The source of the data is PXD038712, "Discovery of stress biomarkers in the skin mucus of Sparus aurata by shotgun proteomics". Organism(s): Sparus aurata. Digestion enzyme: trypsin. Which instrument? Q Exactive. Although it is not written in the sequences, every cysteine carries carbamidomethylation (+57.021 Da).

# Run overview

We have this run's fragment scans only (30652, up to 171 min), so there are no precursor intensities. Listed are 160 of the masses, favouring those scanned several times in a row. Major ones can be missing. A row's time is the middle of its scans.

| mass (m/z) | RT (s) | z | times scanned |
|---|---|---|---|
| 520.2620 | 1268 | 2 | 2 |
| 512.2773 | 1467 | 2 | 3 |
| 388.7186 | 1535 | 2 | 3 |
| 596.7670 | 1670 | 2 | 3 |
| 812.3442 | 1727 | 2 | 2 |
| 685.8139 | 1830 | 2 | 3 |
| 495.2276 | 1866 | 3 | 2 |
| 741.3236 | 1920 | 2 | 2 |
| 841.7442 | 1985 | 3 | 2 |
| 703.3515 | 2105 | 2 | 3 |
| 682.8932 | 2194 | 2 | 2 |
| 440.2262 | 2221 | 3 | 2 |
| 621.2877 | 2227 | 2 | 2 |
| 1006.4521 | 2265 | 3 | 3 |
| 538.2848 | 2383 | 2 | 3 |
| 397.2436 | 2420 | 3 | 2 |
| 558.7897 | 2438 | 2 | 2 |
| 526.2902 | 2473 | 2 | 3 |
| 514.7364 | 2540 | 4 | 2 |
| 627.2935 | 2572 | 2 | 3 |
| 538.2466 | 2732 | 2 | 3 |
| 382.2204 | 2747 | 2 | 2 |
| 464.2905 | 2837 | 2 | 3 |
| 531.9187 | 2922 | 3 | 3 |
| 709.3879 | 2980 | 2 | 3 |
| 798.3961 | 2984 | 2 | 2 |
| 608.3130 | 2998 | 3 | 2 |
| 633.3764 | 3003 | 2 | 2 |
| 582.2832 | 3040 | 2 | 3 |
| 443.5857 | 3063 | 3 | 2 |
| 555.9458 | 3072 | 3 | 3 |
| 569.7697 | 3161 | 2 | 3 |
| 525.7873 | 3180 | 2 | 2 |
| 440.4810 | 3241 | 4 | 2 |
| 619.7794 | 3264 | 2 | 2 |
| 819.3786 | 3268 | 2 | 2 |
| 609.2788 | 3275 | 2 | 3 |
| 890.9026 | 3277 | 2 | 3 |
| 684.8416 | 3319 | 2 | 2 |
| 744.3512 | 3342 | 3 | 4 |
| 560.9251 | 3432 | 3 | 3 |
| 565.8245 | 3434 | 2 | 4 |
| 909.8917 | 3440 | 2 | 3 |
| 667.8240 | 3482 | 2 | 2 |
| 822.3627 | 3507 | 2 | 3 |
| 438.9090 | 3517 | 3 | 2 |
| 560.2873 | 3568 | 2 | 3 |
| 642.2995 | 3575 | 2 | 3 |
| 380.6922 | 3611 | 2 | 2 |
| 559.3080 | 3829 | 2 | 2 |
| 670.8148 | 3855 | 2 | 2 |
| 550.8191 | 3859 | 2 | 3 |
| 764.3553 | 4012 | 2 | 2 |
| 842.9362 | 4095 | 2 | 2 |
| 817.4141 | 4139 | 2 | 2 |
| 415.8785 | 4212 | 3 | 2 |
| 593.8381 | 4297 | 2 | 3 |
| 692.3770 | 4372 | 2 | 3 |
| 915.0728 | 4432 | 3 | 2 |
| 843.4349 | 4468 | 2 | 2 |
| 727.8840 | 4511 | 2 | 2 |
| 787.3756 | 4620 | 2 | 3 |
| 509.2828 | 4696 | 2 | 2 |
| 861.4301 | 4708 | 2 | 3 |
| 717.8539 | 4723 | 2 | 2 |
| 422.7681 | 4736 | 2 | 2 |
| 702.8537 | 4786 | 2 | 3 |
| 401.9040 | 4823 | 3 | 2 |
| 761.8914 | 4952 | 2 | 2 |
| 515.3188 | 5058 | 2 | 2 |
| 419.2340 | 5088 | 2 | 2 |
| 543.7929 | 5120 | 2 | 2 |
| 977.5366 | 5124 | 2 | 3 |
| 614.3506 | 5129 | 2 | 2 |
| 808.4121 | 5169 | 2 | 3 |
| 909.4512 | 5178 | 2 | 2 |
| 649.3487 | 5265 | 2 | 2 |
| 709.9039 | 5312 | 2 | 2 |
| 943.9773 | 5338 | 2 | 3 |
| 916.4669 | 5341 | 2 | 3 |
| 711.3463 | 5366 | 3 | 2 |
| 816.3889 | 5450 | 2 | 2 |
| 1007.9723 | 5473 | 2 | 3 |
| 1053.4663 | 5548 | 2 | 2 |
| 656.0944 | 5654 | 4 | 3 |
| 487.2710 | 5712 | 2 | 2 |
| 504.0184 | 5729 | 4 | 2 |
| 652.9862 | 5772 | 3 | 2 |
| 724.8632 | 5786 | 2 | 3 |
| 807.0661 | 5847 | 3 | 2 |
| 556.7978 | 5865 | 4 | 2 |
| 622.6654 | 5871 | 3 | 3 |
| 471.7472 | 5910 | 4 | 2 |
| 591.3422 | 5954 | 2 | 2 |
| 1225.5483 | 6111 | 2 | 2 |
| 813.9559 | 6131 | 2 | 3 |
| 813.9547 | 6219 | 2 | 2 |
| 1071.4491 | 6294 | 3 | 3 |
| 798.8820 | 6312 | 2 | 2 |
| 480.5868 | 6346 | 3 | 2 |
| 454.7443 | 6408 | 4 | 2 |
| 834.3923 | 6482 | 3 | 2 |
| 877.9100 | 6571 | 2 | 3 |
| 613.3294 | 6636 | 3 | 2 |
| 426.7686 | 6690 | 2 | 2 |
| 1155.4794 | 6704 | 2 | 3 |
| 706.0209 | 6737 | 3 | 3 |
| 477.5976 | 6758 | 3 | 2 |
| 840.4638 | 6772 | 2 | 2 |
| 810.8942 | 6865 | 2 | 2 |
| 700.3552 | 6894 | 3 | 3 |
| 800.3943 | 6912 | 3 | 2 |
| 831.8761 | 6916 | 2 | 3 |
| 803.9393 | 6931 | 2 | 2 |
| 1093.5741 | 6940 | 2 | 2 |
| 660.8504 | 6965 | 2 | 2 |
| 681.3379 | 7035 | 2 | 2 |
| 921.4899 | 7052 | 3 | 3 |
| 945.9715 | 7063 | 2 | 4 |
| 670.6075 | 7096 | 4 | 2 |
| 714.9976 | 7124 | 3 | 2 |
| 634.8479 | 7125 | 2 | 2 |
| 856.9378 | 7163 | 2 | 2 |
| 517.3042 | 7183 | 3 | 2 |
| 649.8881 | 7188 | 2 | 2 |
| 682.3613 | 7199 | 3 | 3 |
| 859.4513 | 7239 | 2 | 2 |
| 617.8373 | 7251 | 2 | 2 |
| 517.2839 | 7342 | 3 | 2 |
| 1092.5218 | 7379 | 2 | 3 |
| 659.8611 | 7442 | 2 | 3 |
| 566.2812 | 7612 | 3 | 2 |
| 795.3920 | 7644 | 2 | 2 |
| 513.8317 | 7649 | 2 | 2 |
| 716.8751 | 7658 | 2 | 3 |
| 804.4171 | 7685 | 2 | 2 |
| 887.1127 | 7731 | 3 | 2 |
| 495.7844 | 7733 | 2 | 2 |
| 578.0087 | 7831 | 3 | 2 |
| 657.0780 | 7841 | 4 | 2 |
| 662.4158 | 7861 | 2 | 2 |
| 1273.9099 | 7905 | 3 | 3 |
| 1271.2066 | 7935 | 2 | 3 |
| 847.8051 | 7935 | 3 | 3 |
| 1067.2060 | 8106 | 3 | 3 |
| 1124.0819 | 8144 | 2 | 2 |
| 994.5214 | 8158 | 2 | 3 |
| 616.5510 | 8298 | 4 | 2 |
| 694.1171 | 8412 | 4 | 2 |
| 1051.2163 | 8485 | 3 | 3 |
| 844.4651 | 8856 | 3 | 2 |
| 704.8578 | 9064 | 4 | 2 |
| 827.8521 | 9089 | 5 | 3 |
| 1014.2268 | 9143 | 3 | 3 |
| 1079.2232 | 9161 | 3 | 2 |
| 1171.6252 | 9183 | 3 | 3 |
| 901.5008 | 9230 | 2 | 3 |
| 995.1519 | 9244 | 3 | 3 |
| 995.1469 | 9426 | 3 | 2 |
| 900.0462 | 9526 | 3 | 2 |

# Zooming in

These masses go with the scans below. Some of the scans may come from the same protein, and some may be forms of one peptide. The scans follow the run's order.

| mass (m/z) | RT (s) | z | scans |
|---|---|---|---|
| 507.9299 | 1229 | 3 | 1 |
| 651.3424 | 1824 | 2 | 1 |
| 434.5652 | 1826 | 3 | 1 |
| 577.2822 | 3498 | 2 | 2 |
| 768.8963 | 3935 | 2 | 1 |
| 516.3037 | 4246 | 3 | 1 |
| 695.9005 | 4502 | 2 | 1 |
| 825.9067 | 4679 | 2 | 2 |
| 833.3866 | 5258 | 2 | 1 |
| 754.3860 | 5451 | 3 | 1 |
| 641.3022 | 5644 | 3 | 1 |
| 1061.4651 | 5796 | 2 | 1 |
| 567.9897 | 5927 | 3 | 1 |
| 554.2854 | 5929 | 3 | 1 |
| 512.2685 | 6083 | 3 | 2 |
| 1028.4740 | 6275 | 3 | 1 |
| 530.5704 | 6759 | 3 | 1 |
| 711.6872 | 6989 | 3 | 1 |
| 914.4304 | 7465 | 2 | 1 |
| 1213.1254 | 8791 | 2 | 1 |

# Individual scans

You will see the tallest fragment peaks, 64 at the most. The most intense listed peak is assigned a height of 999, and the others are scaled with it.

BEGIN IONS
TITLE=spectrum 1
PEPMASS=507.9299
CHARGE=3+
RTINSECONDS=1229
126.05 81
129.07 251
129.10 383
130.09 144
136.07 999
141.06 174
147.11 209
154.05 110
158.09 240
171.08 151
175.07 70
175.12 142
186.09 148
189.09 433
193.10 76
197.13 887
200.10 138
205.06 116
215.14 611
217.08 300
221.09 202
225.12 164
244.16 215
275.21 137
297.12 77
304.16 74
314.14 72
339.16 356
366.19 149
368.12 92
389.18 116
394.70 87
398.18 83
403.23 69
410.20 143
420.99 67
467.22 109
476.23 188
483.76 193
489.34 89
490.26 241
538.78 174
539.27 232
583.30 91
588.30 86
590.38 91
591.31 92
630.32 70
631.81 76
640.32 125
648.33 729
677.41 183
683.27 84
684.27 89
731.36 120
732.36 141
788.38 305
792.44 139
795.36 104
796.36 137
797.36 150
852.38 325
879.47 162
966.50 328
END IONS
Peak labels:
y1	147.11
y2	275.21
y4	489.34
y5	590.38
y6	677.41
y7	792.44
y8	879.47
y9	966.50
y9++	483.76
y11++	583.30
y12++	640.32
y1-H2O	129.10
y1-NH3	130.09
y10-H2O++	538.78
y10-NH3++	539.27
y12-NH3++	631.81
b2-H2O	225.12
b3-H2O	339.16
b4-H2O	410.20
a2	215.14
NAQ internal	314.14
Top candidate: EINAQSSDSTTLKK
Confidence: almost certain, 99%

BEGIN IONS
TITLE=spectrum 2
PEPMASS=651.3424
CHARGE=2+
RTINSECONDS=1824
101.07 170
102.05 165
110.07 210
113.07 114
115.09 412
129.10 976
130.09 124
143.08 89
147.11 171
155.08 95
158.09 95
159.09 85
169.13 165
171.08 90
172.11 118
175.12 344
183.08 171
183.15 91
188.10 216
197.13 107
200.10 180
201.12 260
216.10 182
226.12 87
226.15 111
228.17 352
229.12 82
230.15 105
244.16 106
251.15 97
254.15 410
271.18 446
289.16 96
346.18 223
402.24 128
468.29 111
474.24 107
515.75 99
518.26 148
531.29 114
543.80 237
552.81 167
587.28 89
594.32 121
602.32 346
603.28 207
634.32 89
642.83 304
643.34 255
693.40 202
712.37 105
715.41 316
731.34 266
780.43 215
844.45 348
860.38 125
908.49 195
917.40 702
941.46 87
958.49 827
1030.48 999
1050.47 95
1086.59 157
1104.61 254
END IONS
Peak labels:
y1	175.12
y2	289.16
y3	402.24
y4	531.29
y5	602.32
y6	715.41
y7	844.45
y8	958.49
y9	1086.59
y9++	543.80
y10++	594.32
b2	216.10
b5	587.28
y1-NH3	158.09
y8-NH3	941.46
a2	188.10
parent-NH3++	642.83
immonium E	102.05
Top candidate: NTKNEIAELNR
Confidence: almost certain, 99%

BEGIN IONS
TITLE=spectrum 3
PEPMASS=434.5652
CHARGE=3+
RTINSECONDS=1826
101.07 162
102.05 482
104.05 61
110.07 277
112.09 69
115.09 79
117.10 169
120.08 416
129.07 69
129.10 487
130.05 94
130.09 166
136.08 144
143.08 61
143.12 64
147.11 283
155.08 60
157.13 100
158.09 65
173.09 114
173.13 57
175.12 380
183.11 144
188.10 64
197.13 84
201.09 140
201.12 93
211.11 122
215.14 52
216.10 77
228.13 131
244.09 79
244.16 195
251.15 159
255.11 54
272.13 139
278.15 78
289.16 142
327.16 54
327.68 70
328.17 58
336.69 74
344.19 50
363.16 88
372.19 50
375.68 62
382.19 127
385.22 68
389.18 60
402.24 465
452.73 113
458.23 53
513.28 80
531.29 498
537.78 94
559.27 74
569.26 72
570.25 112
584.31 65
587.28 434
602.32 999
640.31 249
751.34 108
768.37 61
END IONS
Same neutral mass as scan 2, at another charge and at about the same time. Recurring here: that scan's b2, b5, y1, y2, y3, y4 and y5.
Peak labels:
y1	175.12
y2	289.16
y3	402.24
y4	531.29
y5	602.32
b2	216.10
b3	344.19
b4	458.23
b5	587.28
y1-NH3	158.09
y2-NH3	272.13
y3-NH3	385.22
y4-H2O	513.28
y5-H2O	584.31
b3-NH3	327.16
b5-H2O	569.26
b5-NH3	570.25
a2	188.10
KNE internal	372.19
immonium E	102.05
immonium R-NH3	112.09
Top candidate: NTKNEIAELNR
Confidence: almost certain, 99%

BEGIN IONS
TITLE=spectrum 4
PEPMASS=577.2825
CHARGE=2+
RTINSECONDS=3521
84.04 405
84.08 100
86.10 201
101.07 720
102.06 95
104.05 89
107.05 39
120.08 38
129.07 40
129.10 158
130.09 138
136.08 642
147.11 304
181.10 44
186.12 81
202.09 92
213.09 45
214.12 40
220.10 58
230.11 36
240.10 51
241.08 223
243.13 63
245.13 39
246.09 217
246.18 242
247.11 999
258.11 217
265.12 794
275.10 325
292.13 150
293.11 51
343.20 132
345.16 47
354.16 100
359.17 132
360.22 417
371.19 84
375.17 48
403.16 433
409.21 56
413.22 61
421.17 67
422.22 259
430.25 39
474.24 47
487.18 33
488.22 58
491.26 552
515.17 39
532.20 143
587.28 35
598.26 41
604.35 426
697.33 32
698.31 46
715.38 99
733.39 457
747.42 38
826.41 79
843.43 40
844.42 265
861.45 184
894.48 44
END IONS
Peak labels:
y1	147.11
y2	246.18
y3	360.22
y4	491.26
y5	604.35
y6	733.39
y7	861.45
b2	293.11
b3	421.17
y1-H2O	129.10
y1-NH3	130.09
y3-NH3	343.20
y4-NH3	474.24
y6-H2O	715.38
y7-H2O	843.43
y7-NH3	844.42
y7-H2O++	422.22
b2-H2O	275.10
b3-H2O	403.16
b4-H2O	532.20
a1	102.06
a2	265.12
NV-CO internal	186.12
NV internal	214.12
QE-CO internal	230.11
QE-H2O internal	240.10
EL internal	243.13
LM internal	245.13
MN internal	246.09
QE internal	258.11
YQ internal	292.13
MNV internal	345.16
LMN internal	359.17
QEL internal	371.19
ELMN internal	488.22
immonium E-H2O	84.04
immonium K-NH3	84.08
immonium L/I	86.10
immonium Q	101.07
immonium M	104.05
immonium Y	136.08
Top candidate: EYQELMNVK
Confidence: almost certain, 99%

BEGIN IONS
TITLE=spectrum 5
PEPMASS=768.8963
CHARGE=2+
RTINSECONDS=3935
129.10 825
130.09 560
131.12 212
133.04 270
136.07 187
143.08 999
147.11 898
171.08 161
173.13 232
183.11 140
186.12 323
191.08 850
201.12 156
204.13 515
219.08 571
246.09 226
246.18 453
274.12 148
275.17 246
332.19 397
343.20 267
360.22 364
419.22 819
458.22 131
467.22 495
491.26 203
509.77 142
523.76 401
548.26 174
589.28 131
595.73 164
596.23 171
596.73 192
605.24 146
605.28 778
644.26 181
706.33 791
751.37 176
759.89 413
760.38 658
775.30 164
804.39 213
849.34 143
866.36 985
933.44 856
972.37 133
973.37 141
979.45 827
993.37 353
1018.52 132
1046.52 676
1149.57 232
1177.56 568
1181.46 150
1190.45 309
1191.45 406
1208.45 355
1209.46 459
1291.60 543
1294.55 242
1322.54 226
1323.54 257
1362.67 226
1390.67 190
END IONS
Against scan 4, the neutral mass is about 383.23 Da heavier. The peaks in common include scan 4's y1, y2, y3 and y4. Shifted by that mass: scan 4's b3 to 804.39 (b6 here).
Peak labels:
y1	147.11
y2	246.18
y3	360.22
y4	491.26
b6	804.39
b7	933.44
b7++	467.22
b8	1046.52
b8++	523.76
b9	1177.56
b9++	589.28
b10	1291.60
b11	1390.67
y1-H2O	129.10
y1-NH3	130.09
y3-NH3	343.20
b7-H2O++	458.22
a8	1018.52
a9	1149.57
a11	1362.67
parent-H2O++	759.89
parent-NH3++	760.38
immonium Y	136.07
Top candidate: QVREYQELMNVK
Confidence: highly likely, 90%
Runners-up: QIREYQDLMNVK [less likely, 5%]
More than one sequence is compatible with the scan.

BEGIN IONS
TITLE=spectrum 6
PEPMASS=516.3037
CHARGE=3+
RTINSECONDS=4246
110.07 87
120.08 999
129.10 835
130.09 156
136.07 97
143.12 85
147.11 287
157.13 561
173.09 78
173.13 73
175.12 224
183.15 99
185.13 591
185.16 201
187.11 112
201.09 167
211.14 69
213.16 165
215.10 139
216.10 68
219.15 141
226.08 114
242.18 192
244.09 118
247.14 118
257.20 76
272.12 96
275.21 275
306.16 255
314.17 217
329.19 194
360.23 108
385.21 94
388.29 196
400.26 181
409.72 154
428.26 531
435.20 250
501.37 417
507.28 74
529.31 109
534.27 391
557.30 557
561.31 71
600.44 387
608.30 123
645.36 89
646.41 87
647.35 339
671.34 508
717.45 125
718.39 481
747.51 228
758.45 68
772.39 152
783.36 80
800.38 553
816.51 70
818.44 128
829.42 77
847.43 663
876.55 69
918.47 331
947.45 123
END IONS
Peak labels:
y1	147.11
y2	275.21
y3	388.29
y4	501.37
y5	600.44
y6	747.51
y7	876.55
b3	329.19
b4	428.26
b5	557.30
b6	671.34
b7	800.38
b8	947.45
y1-H2O	129.10
y1-NH3	130.09
y2-H2O	257.20
b7-NH3	783.36
a4	400.26
a5	529.31
a7	772.39
FVL internal	360.23
immonium F	120.08
Top candidate: RATVENEFVLLKK
Confidence: almost certain, 99%

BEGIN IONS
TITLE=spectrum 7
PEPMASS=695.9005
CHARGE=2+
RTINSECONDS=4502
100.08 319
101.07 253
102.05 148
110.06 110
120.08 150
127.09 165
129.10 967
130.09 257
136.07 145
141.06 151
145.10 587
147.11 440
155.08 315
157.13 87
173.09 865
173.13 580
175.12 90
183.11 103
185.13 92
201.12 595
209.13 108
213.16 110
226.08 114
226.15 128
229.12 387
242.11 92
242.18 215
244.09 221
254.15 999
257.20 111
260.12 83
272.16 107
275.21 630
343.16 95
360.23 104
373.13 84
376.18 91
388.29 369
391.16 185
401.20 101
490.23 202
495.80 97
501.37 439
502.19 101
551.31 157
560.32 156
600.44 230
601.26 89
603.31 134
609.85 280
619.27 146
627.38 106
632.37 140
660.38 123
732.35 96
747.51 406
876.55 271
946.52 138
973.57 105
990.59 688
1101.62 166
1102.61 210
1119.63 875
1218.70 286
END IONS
Against scan 6, this peptide measures about 156.10 Da lighter. Recurring here: that scan's y1, y2, y3, y4, y5, y6 and y7. Shifted by that mass: scan 6's b3 to 173.09 (b2 here), b4 to 272.16 (b3 here), b5 to 401.20 (b4 here).
Peak labels:
y1	147.11
y2	275.21
y3	388.29
y4	501.37
y5	600.44
y6	747.51
y7	876.55
y8	990.59
y8++	495.80
y9	1119.63
y9++	560.32
y10	1218.70
y10++	609.85
y11++	660.38
b2	173.09
b3	272.16
b4	401.20
y1-H2O	129.10
y1-NH3	130.09
y2-H2O	257.20
y8-NH3	973.57
y9-H2O	1101.62
y9-NH3	1102.61
y9-H2O++	551.31
b2-H2O	155.08
b3-H2O	254.15
a2	145.10
TV-CO internal	173.13
TV-H2O internal	183.11
TV internal	201.12
VL internal	213.16
EN-H2O internal	226.08
VE internal	229.12
LK internal	242.18
EN internal	244.09
VEN internal	343.16
FVL internal	360.23
ENE internal	373.13
EFV internal	376.18
NEF internal	391.16
NEFV internal	490.23
immonium E	102.05
immonium F	120.08
Top candidate: ATVENEFVLLKK
Confidence: almost certain, 99%

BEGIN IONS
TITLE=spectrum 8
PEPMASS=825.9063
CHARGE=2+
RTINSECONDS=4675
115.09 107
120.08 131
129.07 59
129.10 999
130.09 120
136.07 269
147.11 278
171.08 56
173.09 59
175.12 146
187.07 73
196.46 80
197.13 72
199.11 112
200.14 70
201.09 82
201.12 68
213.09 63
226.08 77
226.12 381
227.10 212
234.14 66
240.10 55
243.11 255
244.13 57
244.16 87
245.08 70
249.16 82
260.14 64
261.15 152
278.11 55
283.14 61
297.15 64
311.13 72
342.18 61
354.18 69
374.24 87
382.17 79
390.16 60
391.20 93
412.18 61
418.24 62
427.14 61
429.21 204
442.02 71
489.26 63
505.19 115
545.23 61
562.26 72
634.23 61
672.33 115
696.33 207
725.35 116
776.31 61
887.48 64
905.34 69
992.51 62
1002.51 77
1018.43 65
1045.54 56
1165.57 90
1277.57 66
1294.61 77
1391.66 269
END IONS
Peak labels:
y1	147.11
y2	261.15
y3	374.24
y8	887.48
y9	1002.51
y10	1165.57
y11	1294.61
y12	1391.66
y12++	696.33
b2	260.14
b11	1277.57
y1-H2O	129.10
y1-NH3	130.09
y2-NH3	244.13
PEY internal	390.16
PEYD internal	505.19
PEYDE internal	634.23
immonium Y	136.07
Top candidate: MKPEYDEAAEILNK
Confidence: almost certain, 99%

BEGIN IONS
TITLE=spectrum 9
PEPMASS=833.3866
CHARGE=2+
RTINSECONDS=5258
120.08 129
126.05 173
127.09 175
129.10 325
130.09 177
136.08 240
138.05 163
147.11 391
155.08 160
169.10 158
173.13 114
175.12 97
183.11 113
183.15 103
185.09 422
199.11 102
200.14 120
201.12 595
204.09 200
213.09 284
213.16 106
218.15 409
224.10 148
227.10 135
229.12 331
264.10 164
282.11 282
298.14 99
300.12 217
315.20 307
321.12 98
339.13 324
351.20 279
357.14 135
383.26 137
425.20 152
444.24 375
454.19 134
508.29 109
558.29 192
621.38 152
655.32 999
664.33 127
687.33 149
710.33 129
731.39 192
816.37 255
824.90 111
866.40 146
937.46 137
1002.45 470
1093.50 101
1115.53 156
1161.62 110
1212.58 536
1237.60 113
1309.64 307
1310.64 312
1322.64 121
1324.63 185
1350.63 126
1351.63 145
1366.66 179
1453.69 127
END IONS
Peak labels:
y1	147.11
y2	218.15
y4	444.24
y5	558.29
y6	687.33
y7	816.37
y8	1002.45
y9	1115.53
y10	1212.58
y11	1309.64
y11++	655.32
y12	1366.66
y13	1453.69
b2	213.09
b3	300.12
b4	357.14
b5	454.19
b7	664.33
y1-H2O	129.10
y1-NH3	130.09
y2-H2O	200.14
y2-NH3	201.12
b3-H2O	282.11
b4-H2O	339.13
a2	185.09
GP-CO internal	127.09
GP internal	155.08
PE-CO internal	199.11
PE internal	227.10
PEA internal	298.14
y11 isotope	1310.64
Top candidate: DPSGPPLWEENPEAK
Confidence: highly likely, 90%

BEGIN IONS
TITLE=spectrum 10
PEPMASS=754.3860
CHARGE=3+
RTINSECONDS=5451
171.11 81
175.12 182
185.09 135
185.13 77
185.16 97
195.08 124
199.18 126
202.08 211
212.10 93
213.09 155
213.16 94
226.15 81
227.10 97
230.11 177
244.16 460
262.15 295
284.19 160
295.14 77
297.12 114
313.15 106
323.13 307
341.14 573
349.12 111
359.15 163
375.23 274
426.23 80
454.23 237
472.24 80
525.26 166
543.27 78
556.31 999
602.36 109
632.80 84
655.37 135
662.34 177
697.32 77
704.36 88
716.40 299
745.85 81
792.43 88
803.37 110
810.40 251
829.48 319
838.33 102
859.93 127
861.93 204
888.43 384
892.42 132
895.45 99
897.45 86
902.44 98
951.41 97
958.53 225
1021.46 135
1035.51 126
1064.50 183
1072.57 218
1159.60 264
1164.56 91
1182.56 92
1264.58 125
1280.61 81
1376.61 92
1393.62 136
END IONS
Peak labels:
y2	244.16
y5	556.31
y6	655.37
y7	792.43
y9	1035.51
y11	1264.58
y11++	632.80
y12	1393.62
y12++	697.32
y14++	810.40
y15++	859.93
y16++	895.45
b3	359.15
b4	472.24
b5	543.27
y2-H2O	226.15
b2-H2O	213.09
b3-H2O	341.14
b4-H2O	454.23
b5-H2O	525.26
LAV internal	284.19
PSQ-H2O internal	295.14
PSQ internal	313.15
Top candidate: ETQLAVLIEDNNEHVPSQPK
Confidence: almost certain, 99%
Likely also present: GQHPPSAQVMNNDPEPWGFR (3+), giving y1 175.12, y5 662.34, b8 803.37, y7 888.43, b9 902.44

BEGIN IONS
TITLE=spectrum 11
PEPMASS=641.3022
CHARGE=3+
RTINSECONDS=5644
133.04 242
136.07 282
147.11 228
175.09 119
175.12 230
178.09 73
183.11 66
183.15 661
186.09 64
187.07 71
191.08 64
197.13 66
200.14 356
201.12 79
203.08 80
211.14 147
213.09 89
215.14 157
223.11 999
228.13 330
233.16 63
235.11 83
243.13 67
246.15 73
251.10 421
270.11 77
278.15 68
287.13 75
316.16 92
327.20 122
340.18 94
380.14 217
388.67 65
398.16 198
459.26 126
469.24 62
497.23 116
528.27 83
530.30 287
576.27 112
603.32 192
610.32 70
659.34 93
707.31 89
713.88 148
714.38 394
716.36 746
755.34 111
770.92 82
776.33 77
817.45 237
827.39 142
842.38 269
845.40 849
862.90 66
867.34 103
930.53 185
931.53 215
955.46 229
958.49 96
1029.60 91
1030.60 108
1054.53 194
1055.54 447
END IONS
Peak labels:
y1	175.12
y2	246.15
y4	459.26
y5	530.30
y6	659.34
y7	716.36
y8	845.40
y9	958.49
y10	1055.54
y10++	528.27
b2	235.11
b5	576.27
b6	707.31
b7	867.34
y8-H2O	827.39
b3-H2O	316.16
PIE internal	340.18
immonium C(cam)	133.04
Top candidate: FSVQNMCPIEGEANVAR
Confidence: almost certain, 99%

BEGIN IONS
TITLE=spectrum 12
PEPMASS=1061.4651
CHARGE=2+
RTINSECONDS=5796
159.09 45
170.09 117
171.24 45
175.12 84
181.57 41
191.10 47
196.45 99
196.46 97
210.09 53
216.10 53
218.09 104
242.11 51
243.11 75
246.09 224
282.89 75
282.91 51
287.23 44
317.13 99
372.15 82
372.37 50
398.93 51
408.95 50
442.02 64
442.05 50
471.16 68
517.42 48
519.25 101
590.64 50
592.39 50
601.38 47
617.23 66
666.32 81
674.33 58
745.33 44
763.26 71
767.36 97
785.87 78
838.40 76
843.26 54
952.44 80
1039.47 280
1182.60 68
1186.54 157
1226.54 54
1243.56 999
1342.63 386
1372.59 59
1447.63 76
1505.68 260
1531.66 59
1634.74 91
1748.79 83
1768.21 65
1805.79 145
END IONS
Peak labels:
y1	175.12
y4	519.25
y5	666.32
y6	767.36
y7	838.40
y8	952.44
y9	1039.47
y10	1186.54
y11	1243.56
y12	1342.63
y13	1505.68
y14	1634.74
y15	1748.79
y16	1805.79
b2	246.09
b3	317.13
b6	617.23
y11-NH3	1226.54
b5-NH3	471.16
b7-NH3	763.26
a2	218.09
QS internal	216.10
AGN internal	243.11
AGNE internal	372.15
Top candidate: NMAGNEYVGFSNATFQSER
Confidence: almost certain, 99%

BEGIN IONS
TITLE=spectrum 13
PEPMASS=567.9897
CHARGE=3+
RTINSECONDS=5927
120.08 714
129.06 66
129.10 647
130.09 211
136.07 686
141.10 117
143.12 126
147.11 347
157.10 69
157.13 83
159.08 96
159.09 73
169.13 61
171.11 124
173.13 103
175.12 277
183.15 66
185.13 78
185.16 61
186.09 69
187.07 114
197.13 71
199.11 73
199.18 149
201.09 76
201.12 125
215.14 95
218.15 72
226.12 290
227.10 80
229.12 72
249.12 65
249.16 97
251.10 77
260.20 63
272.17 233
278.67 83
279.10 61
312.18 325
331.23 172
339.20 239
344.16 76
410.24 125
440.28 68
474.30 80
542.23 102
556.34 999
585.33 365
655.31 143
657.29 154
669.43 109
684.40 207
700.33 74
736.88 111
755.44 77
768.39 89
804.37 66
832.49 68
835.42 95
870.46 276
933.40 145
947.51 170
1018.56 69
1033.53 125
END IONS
Peak labels:
y1	147.11
y2	218.15
y3	331.23
y5	556.34
y5++	278.67
y6	669.43
y7	832.49
y8	947.51
y9	1018.56
b6	585.33
b7	684.40
b8	755.44
b9	870.46
b10	1033.53
y1-H2O	129.10
y1-NH3	130.09
y2-NH3	201.12
IPQ internal	339.20
TGGQ internal	344.16
PQLA internal	410.24
immonium Y	136.07
Top candidate: KLTGGQVADYIPQLAK
Confidence: almost certain, 99%

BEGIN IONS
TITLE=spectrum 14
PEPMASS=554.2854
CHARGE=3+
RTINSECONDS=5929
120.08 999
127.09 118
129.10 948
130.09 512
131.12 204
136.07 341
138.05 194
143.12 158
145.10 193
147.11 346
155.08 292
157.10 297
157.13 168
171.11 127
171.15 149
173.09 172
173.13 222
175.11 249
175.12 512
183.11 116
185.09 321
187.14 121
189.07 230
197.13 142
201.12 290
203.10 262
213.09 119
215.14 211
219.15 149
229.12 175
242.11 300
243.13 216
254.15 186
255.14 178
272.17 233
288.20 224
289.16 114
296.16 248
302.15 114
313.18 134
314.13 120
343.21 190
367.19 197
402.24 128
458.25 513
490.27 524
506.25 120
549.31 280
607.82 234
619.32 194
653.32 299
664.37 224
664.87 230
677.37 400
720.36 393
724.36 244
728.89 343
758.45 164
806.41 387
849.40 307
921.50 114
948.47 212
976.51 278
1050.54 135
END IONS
Peak labels:
y1	175.12
y2	272.17
y3	343.21
y4	490.27
y5	619.32
y6	720.36
y7	849.40
y8	948.47
b2	173.09
y2-NH3	255.14
b2-H2O	155.08
b3-H2O	242.11
a2	145.10
PGV internal	254.15
immonium F	120.08
Top candidate: ATSISPGVVETEFAPR
Confidence: highly likely, 90%
Likely also present: MGLEQFINR (2+), giving b2 189.07, y2 289.16, b3 302.15, y3 402.24, y4 549.31, y5 677.37, y6 806.41, y8 976.51

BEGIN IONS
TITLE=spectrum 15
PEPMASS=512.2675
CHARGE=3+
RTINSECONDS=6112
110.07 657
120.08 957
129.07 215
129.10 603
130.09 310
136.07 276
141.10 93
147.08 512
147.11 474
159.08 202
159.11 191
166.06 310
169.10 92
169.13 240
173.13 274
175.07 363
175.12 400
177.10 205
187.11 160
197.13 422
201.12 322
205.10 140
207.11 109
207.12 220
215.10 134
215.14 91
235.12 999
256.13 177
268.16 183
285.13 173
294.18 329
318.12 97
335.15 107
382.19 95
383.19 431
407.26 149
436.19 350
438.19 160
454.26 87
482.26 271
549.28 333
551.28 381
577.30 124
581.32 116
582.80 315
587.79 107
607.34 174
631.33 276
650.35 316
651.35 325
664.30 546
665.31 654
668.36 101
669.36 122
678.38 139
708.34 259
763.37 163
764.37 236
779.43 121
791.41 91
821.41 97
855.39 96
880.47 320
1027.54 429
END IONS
Peak labels:
y1	147.11
y2	294.18
y3	407.26
y5	607.34
y6	678.38
y7	779.43
y8	880.47
y9	1027.54
y10++	582.80
y11++	631.33
b2	175.07
y1-H2O	129.10
y1-NH3	130.09
b3-H2O	256.13
a2	147.08
PHF internal	382.19
immonium H	110.07
immonium F	120.08
Top candidate: SSVPHFTTAAELFK
Confidence: almost certain, 99%

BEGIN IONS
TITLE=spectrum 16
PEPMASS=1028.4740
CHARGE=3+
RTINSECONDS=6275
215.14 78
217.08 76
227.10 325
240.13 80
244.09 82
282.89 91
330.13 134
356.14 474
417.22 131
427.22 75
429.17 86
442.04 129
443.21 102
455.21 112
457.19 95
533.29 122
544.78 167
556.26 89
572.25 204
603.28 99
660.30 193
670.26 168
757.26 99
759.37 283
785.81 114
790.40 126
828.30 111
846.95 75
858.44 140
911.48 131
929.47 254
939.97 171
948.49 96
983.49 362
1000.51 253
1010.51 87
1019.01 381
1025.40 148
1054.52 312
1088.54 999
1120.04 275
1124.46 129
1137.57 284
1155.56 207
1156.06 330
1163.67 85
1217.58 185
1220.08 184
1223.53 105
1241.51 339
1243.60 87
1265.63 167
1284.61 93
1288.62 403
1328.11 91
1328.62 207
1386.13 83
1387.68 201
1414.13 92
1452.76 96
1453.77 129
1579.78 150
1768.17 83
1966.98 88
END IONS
Peak labels:
y4	417.22
y6	660.30
y7	759.37
y8	858.44
y9	929.47
y10	1000.51
y11	1137.57
y12	1265.63
y15	1579.78
y15++	790.40
y18++	939.97
y19++	983.49
y20++	1019.01
y21++	1054.52
y22++	1120.04
y23++	1155.56
y24++	1220.08
y25++	1284.61
y26++	1328.11
y28++	1414.13
b5	429.17
b8-NH3	757.26
b9-NH3	828.30
SE internal	217.08
NE internal	244.09
EEA internal	330.13
y23++ isotope	1156.06
y26++ isotope	1328.62
Top candidate: ANAGDSEEAMAASALDSNIQHAAVVNEGGQR
Confidence: almost certain, 99%

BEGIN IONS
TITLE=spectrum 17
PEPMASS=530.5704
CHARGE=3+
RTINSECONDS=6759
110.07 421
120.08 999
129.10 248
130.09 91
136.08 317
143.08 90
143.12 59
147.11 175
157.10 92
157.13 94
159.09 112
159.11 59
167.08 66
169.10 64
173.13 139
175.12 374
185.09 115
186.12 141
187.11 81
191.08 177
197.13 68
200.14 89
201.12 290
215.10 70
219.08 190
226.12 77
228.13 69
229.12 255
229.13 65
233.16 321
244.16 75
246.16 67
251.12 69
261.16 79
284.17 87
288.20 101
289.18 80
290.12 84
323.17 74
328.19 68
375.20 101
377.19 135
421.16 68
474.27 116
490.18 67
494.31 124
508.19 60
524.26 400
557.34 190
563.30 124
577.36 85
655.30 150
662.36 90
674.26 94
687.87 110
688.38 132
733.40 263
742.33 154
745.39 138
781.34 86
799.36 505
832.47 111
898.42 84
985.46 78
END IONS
Peak labels:
y1	175.12
y2	246.16
y3	377.19
y4	524.26
y5	655.30
y6	742.33
y7	799.36
y8	898.42
y9	985.46
b2	219.08
b4	421.16
b5	508.19
y2-NH3	229.13
y7-H2O	781.34
b5-H2O	490.18
b7-H2O	674.26
a2	191.08
SMA internal	290.12
immonium F	120.08
Top candidate: MSMASPSVGSMFMAR
Confidence: almost certain, 99%

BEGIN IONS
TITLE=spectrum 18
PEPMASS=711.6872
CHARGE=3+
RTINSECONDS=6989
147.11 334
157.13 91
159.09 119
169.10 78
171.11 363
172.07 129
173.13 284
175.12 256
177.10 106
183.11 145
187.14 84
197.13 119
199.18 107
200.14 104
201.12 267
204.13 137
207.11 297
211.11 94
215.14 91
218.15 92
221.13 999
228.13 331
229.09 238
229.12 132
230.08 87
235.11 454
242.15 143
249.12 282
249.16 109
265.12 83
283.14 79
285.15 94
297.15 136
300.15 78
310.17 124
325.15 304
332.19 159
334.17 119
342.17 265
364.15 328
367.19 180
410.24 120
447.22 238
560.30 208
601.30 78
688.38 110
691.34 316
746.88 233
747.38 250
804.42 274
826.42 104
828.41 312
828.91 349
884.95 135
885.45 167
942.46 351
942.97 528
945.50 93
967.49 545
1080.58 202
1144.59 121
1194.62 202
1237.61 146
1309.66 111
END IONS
Peak labels:
y1	147.11
y2	204.13
y6	688.38
y11	1237.61
b2	235.11
b3	334.17
b6-NH3	601.30
a2	207.11
Top candidate: YAVAVNDYGTEYVHSFIGK
Confidence: highly likely, 85%

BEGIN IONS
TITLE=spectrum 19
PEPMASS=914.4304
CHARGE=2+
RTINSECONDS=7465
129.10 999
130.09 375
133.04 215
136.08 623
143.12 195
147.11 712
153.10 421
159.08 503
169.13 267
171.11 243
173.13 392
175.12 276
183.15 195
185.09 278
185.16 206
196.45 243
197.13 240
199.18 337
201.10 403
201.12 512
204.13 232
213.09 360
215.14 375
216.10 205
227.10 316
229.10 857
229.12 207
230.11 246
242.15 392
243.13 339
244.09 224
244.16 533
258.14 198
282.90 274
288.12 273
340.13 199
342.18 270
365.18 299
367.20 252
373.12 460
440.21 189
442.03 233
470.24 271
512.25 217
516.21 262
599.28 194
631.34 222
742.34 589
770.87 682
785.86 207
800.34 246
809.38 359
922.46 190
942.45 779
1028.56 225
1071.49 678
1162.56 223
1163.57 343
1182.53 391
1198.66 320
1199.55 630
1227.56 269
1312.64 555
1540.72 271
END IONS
Peak labels:
y1	147.11
y3	365.18
y4	512.25
y6	742.34
y8	942.45
y9	1071.49
y10	1199.55
y11	1312.64
y13	1540.72
y13++	770.87
b2	159.08
b3	288.12
b5	516.21
y1-H2O	129.10
y1-NH3	130.09
y10-NH3	1182.53
PML internal	342.18
PMLQ internal	470.24
PMLQE internal	599.28
Top candidate: TGEPMLQESITEFSMK
Confidence: almost certain, 99%

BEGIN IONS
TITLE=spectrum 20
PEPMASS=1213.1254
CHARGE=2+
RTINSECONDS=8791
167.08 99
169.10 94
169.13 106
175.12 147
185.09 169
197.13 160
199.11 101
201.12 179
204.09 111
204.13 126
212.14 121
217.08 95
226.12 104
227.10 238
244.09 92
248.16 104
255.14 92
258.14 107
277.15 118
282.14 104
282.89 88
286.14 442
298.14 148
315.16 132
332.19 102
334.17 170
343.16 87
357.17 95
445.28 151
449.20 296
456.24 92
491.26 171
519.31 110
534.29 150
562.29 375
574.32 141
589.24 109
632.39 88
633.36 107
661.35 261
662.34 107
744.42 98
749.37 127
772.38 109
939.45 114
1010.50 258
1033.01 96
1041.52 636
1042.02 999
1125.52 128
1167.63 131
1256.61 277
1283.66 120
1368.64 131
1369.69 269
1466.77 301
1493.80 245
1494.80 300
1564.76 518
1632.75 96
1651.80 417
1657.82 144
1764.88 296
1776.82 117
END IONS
Peak labels:
y4	491.26
y8	939.45
y9	1010.50
y10	1125.52
y13	1368.64
y15	1564.76
y16	1651.80
y17	1764.88
b3	286.14
b4	449.20
b5	562.29
b6	661.35
y2-NH3	201.12
a3	258.14
a5	534.29
a6	633.36
DAG internal	244.09
GLY internal	334.17
Top candidate: DGLYLVISPVTAADAGEYVCLAK
Confidence: almost certain, 99%

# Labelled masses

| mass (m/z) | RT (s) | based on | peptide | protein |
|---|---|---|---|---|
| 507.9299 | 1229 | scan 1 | EINAQSSDSTTLKK | serping1 |
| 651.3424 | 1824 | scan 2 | NTKNEIAELNR | Keratin 5 (A0A671UA90) (or a close relative) |
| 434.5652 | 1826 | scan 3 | NTKNEIAELNR | Keratin 5 (A0A671UA90) (or a close relative) |
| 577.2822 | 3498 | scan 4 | EYQELMNVK | Keratin 5 (A0A671UA90) (or a close relative) |
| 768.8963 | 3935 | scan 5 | QVREYQELMNVK | Keratin 5 (A0A671UA90) (or a close relative) |
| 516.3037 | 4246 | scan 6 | RATVENEFVLLKK | Keratin 5 (A0A671UA90) (or a close relative) |
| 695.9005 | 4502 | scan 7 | ATVENEFVLLKK | Keratin 5 (A0A671UA90) (or a close relative) |
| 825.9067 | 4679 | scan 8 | MKPEYDEAAEILNK | PDIA5 |
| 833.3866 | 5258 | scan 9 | DPSGPPLWEENPEAK | PDIA5 |
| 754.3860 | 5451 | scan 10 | ETQLAVLIEDNNEHVPSQPK | PLCB3 |
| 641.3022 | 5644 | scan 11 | FSVQNMCPIEGEANVAR | AIMP2 |
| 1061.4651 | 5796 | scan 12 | NMAGNEYVGFSNATFQSER | glsb |
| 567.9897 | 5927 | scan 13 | KLTGGQVADYIPQLAK | glsb |
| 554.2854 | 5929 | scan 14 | ATSISPGVVETEFAPR | Dehydrogenase/reductase SDR family member 11 (A0A671TDC0) |
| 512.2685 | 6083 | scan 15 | SSVPHFTTAAELFK | PDIA5 |
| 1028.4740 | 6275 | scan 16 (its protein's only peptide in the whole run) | ANAGDSEEAMAASALDSNIQHAAVVNEGGQR | gabpb2a (rests on one peptide) |
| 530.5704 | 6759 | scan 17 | MSMASPSVGSMFMAR | Keratin 5 (A0A671UA90) (or a close relative) |
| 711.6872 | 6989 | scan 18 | YAVAVNDYGTEYVHSFIGK | glsb |
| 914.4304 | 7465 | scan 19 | TGEPMLQESITEFSMK | serping1 |
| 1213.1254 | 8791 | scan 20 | DGLYLVISPVTAADAGEYVCLAK | serping1 |

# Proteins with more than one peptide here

- Scans 1, 19 and 20: 3 peptides of Serpin peptidase inhibitor, clade G (C1 inhibitor), member 1 (serping1, A0A671X2S7). These scans cover residues 55-91 and 234-249 of its 598 residues.
- Scans 2, 3, 4, 5, 6, 7 and 17: 6 peptides of Keratin 5 (LOC115584555, A0A671UA90). These scans cover residues 58-72, 253-265, 369-379 and 437-448 of its 561 residues.
- Scans 8, 9 and 15: 3 peptides of Protein disulfide-isomerase A5 (PDIA5, A0A671XHK1). These scans cover residues 170-184, 344-357 and 465-478 of its 553 residues.
- Scans 12, 13 and 18: 3 peptides of glutaminase (glsb, A0A671V2R4). These scans cover residues 212-227, 265-283 and 336-354 of its 570 residues.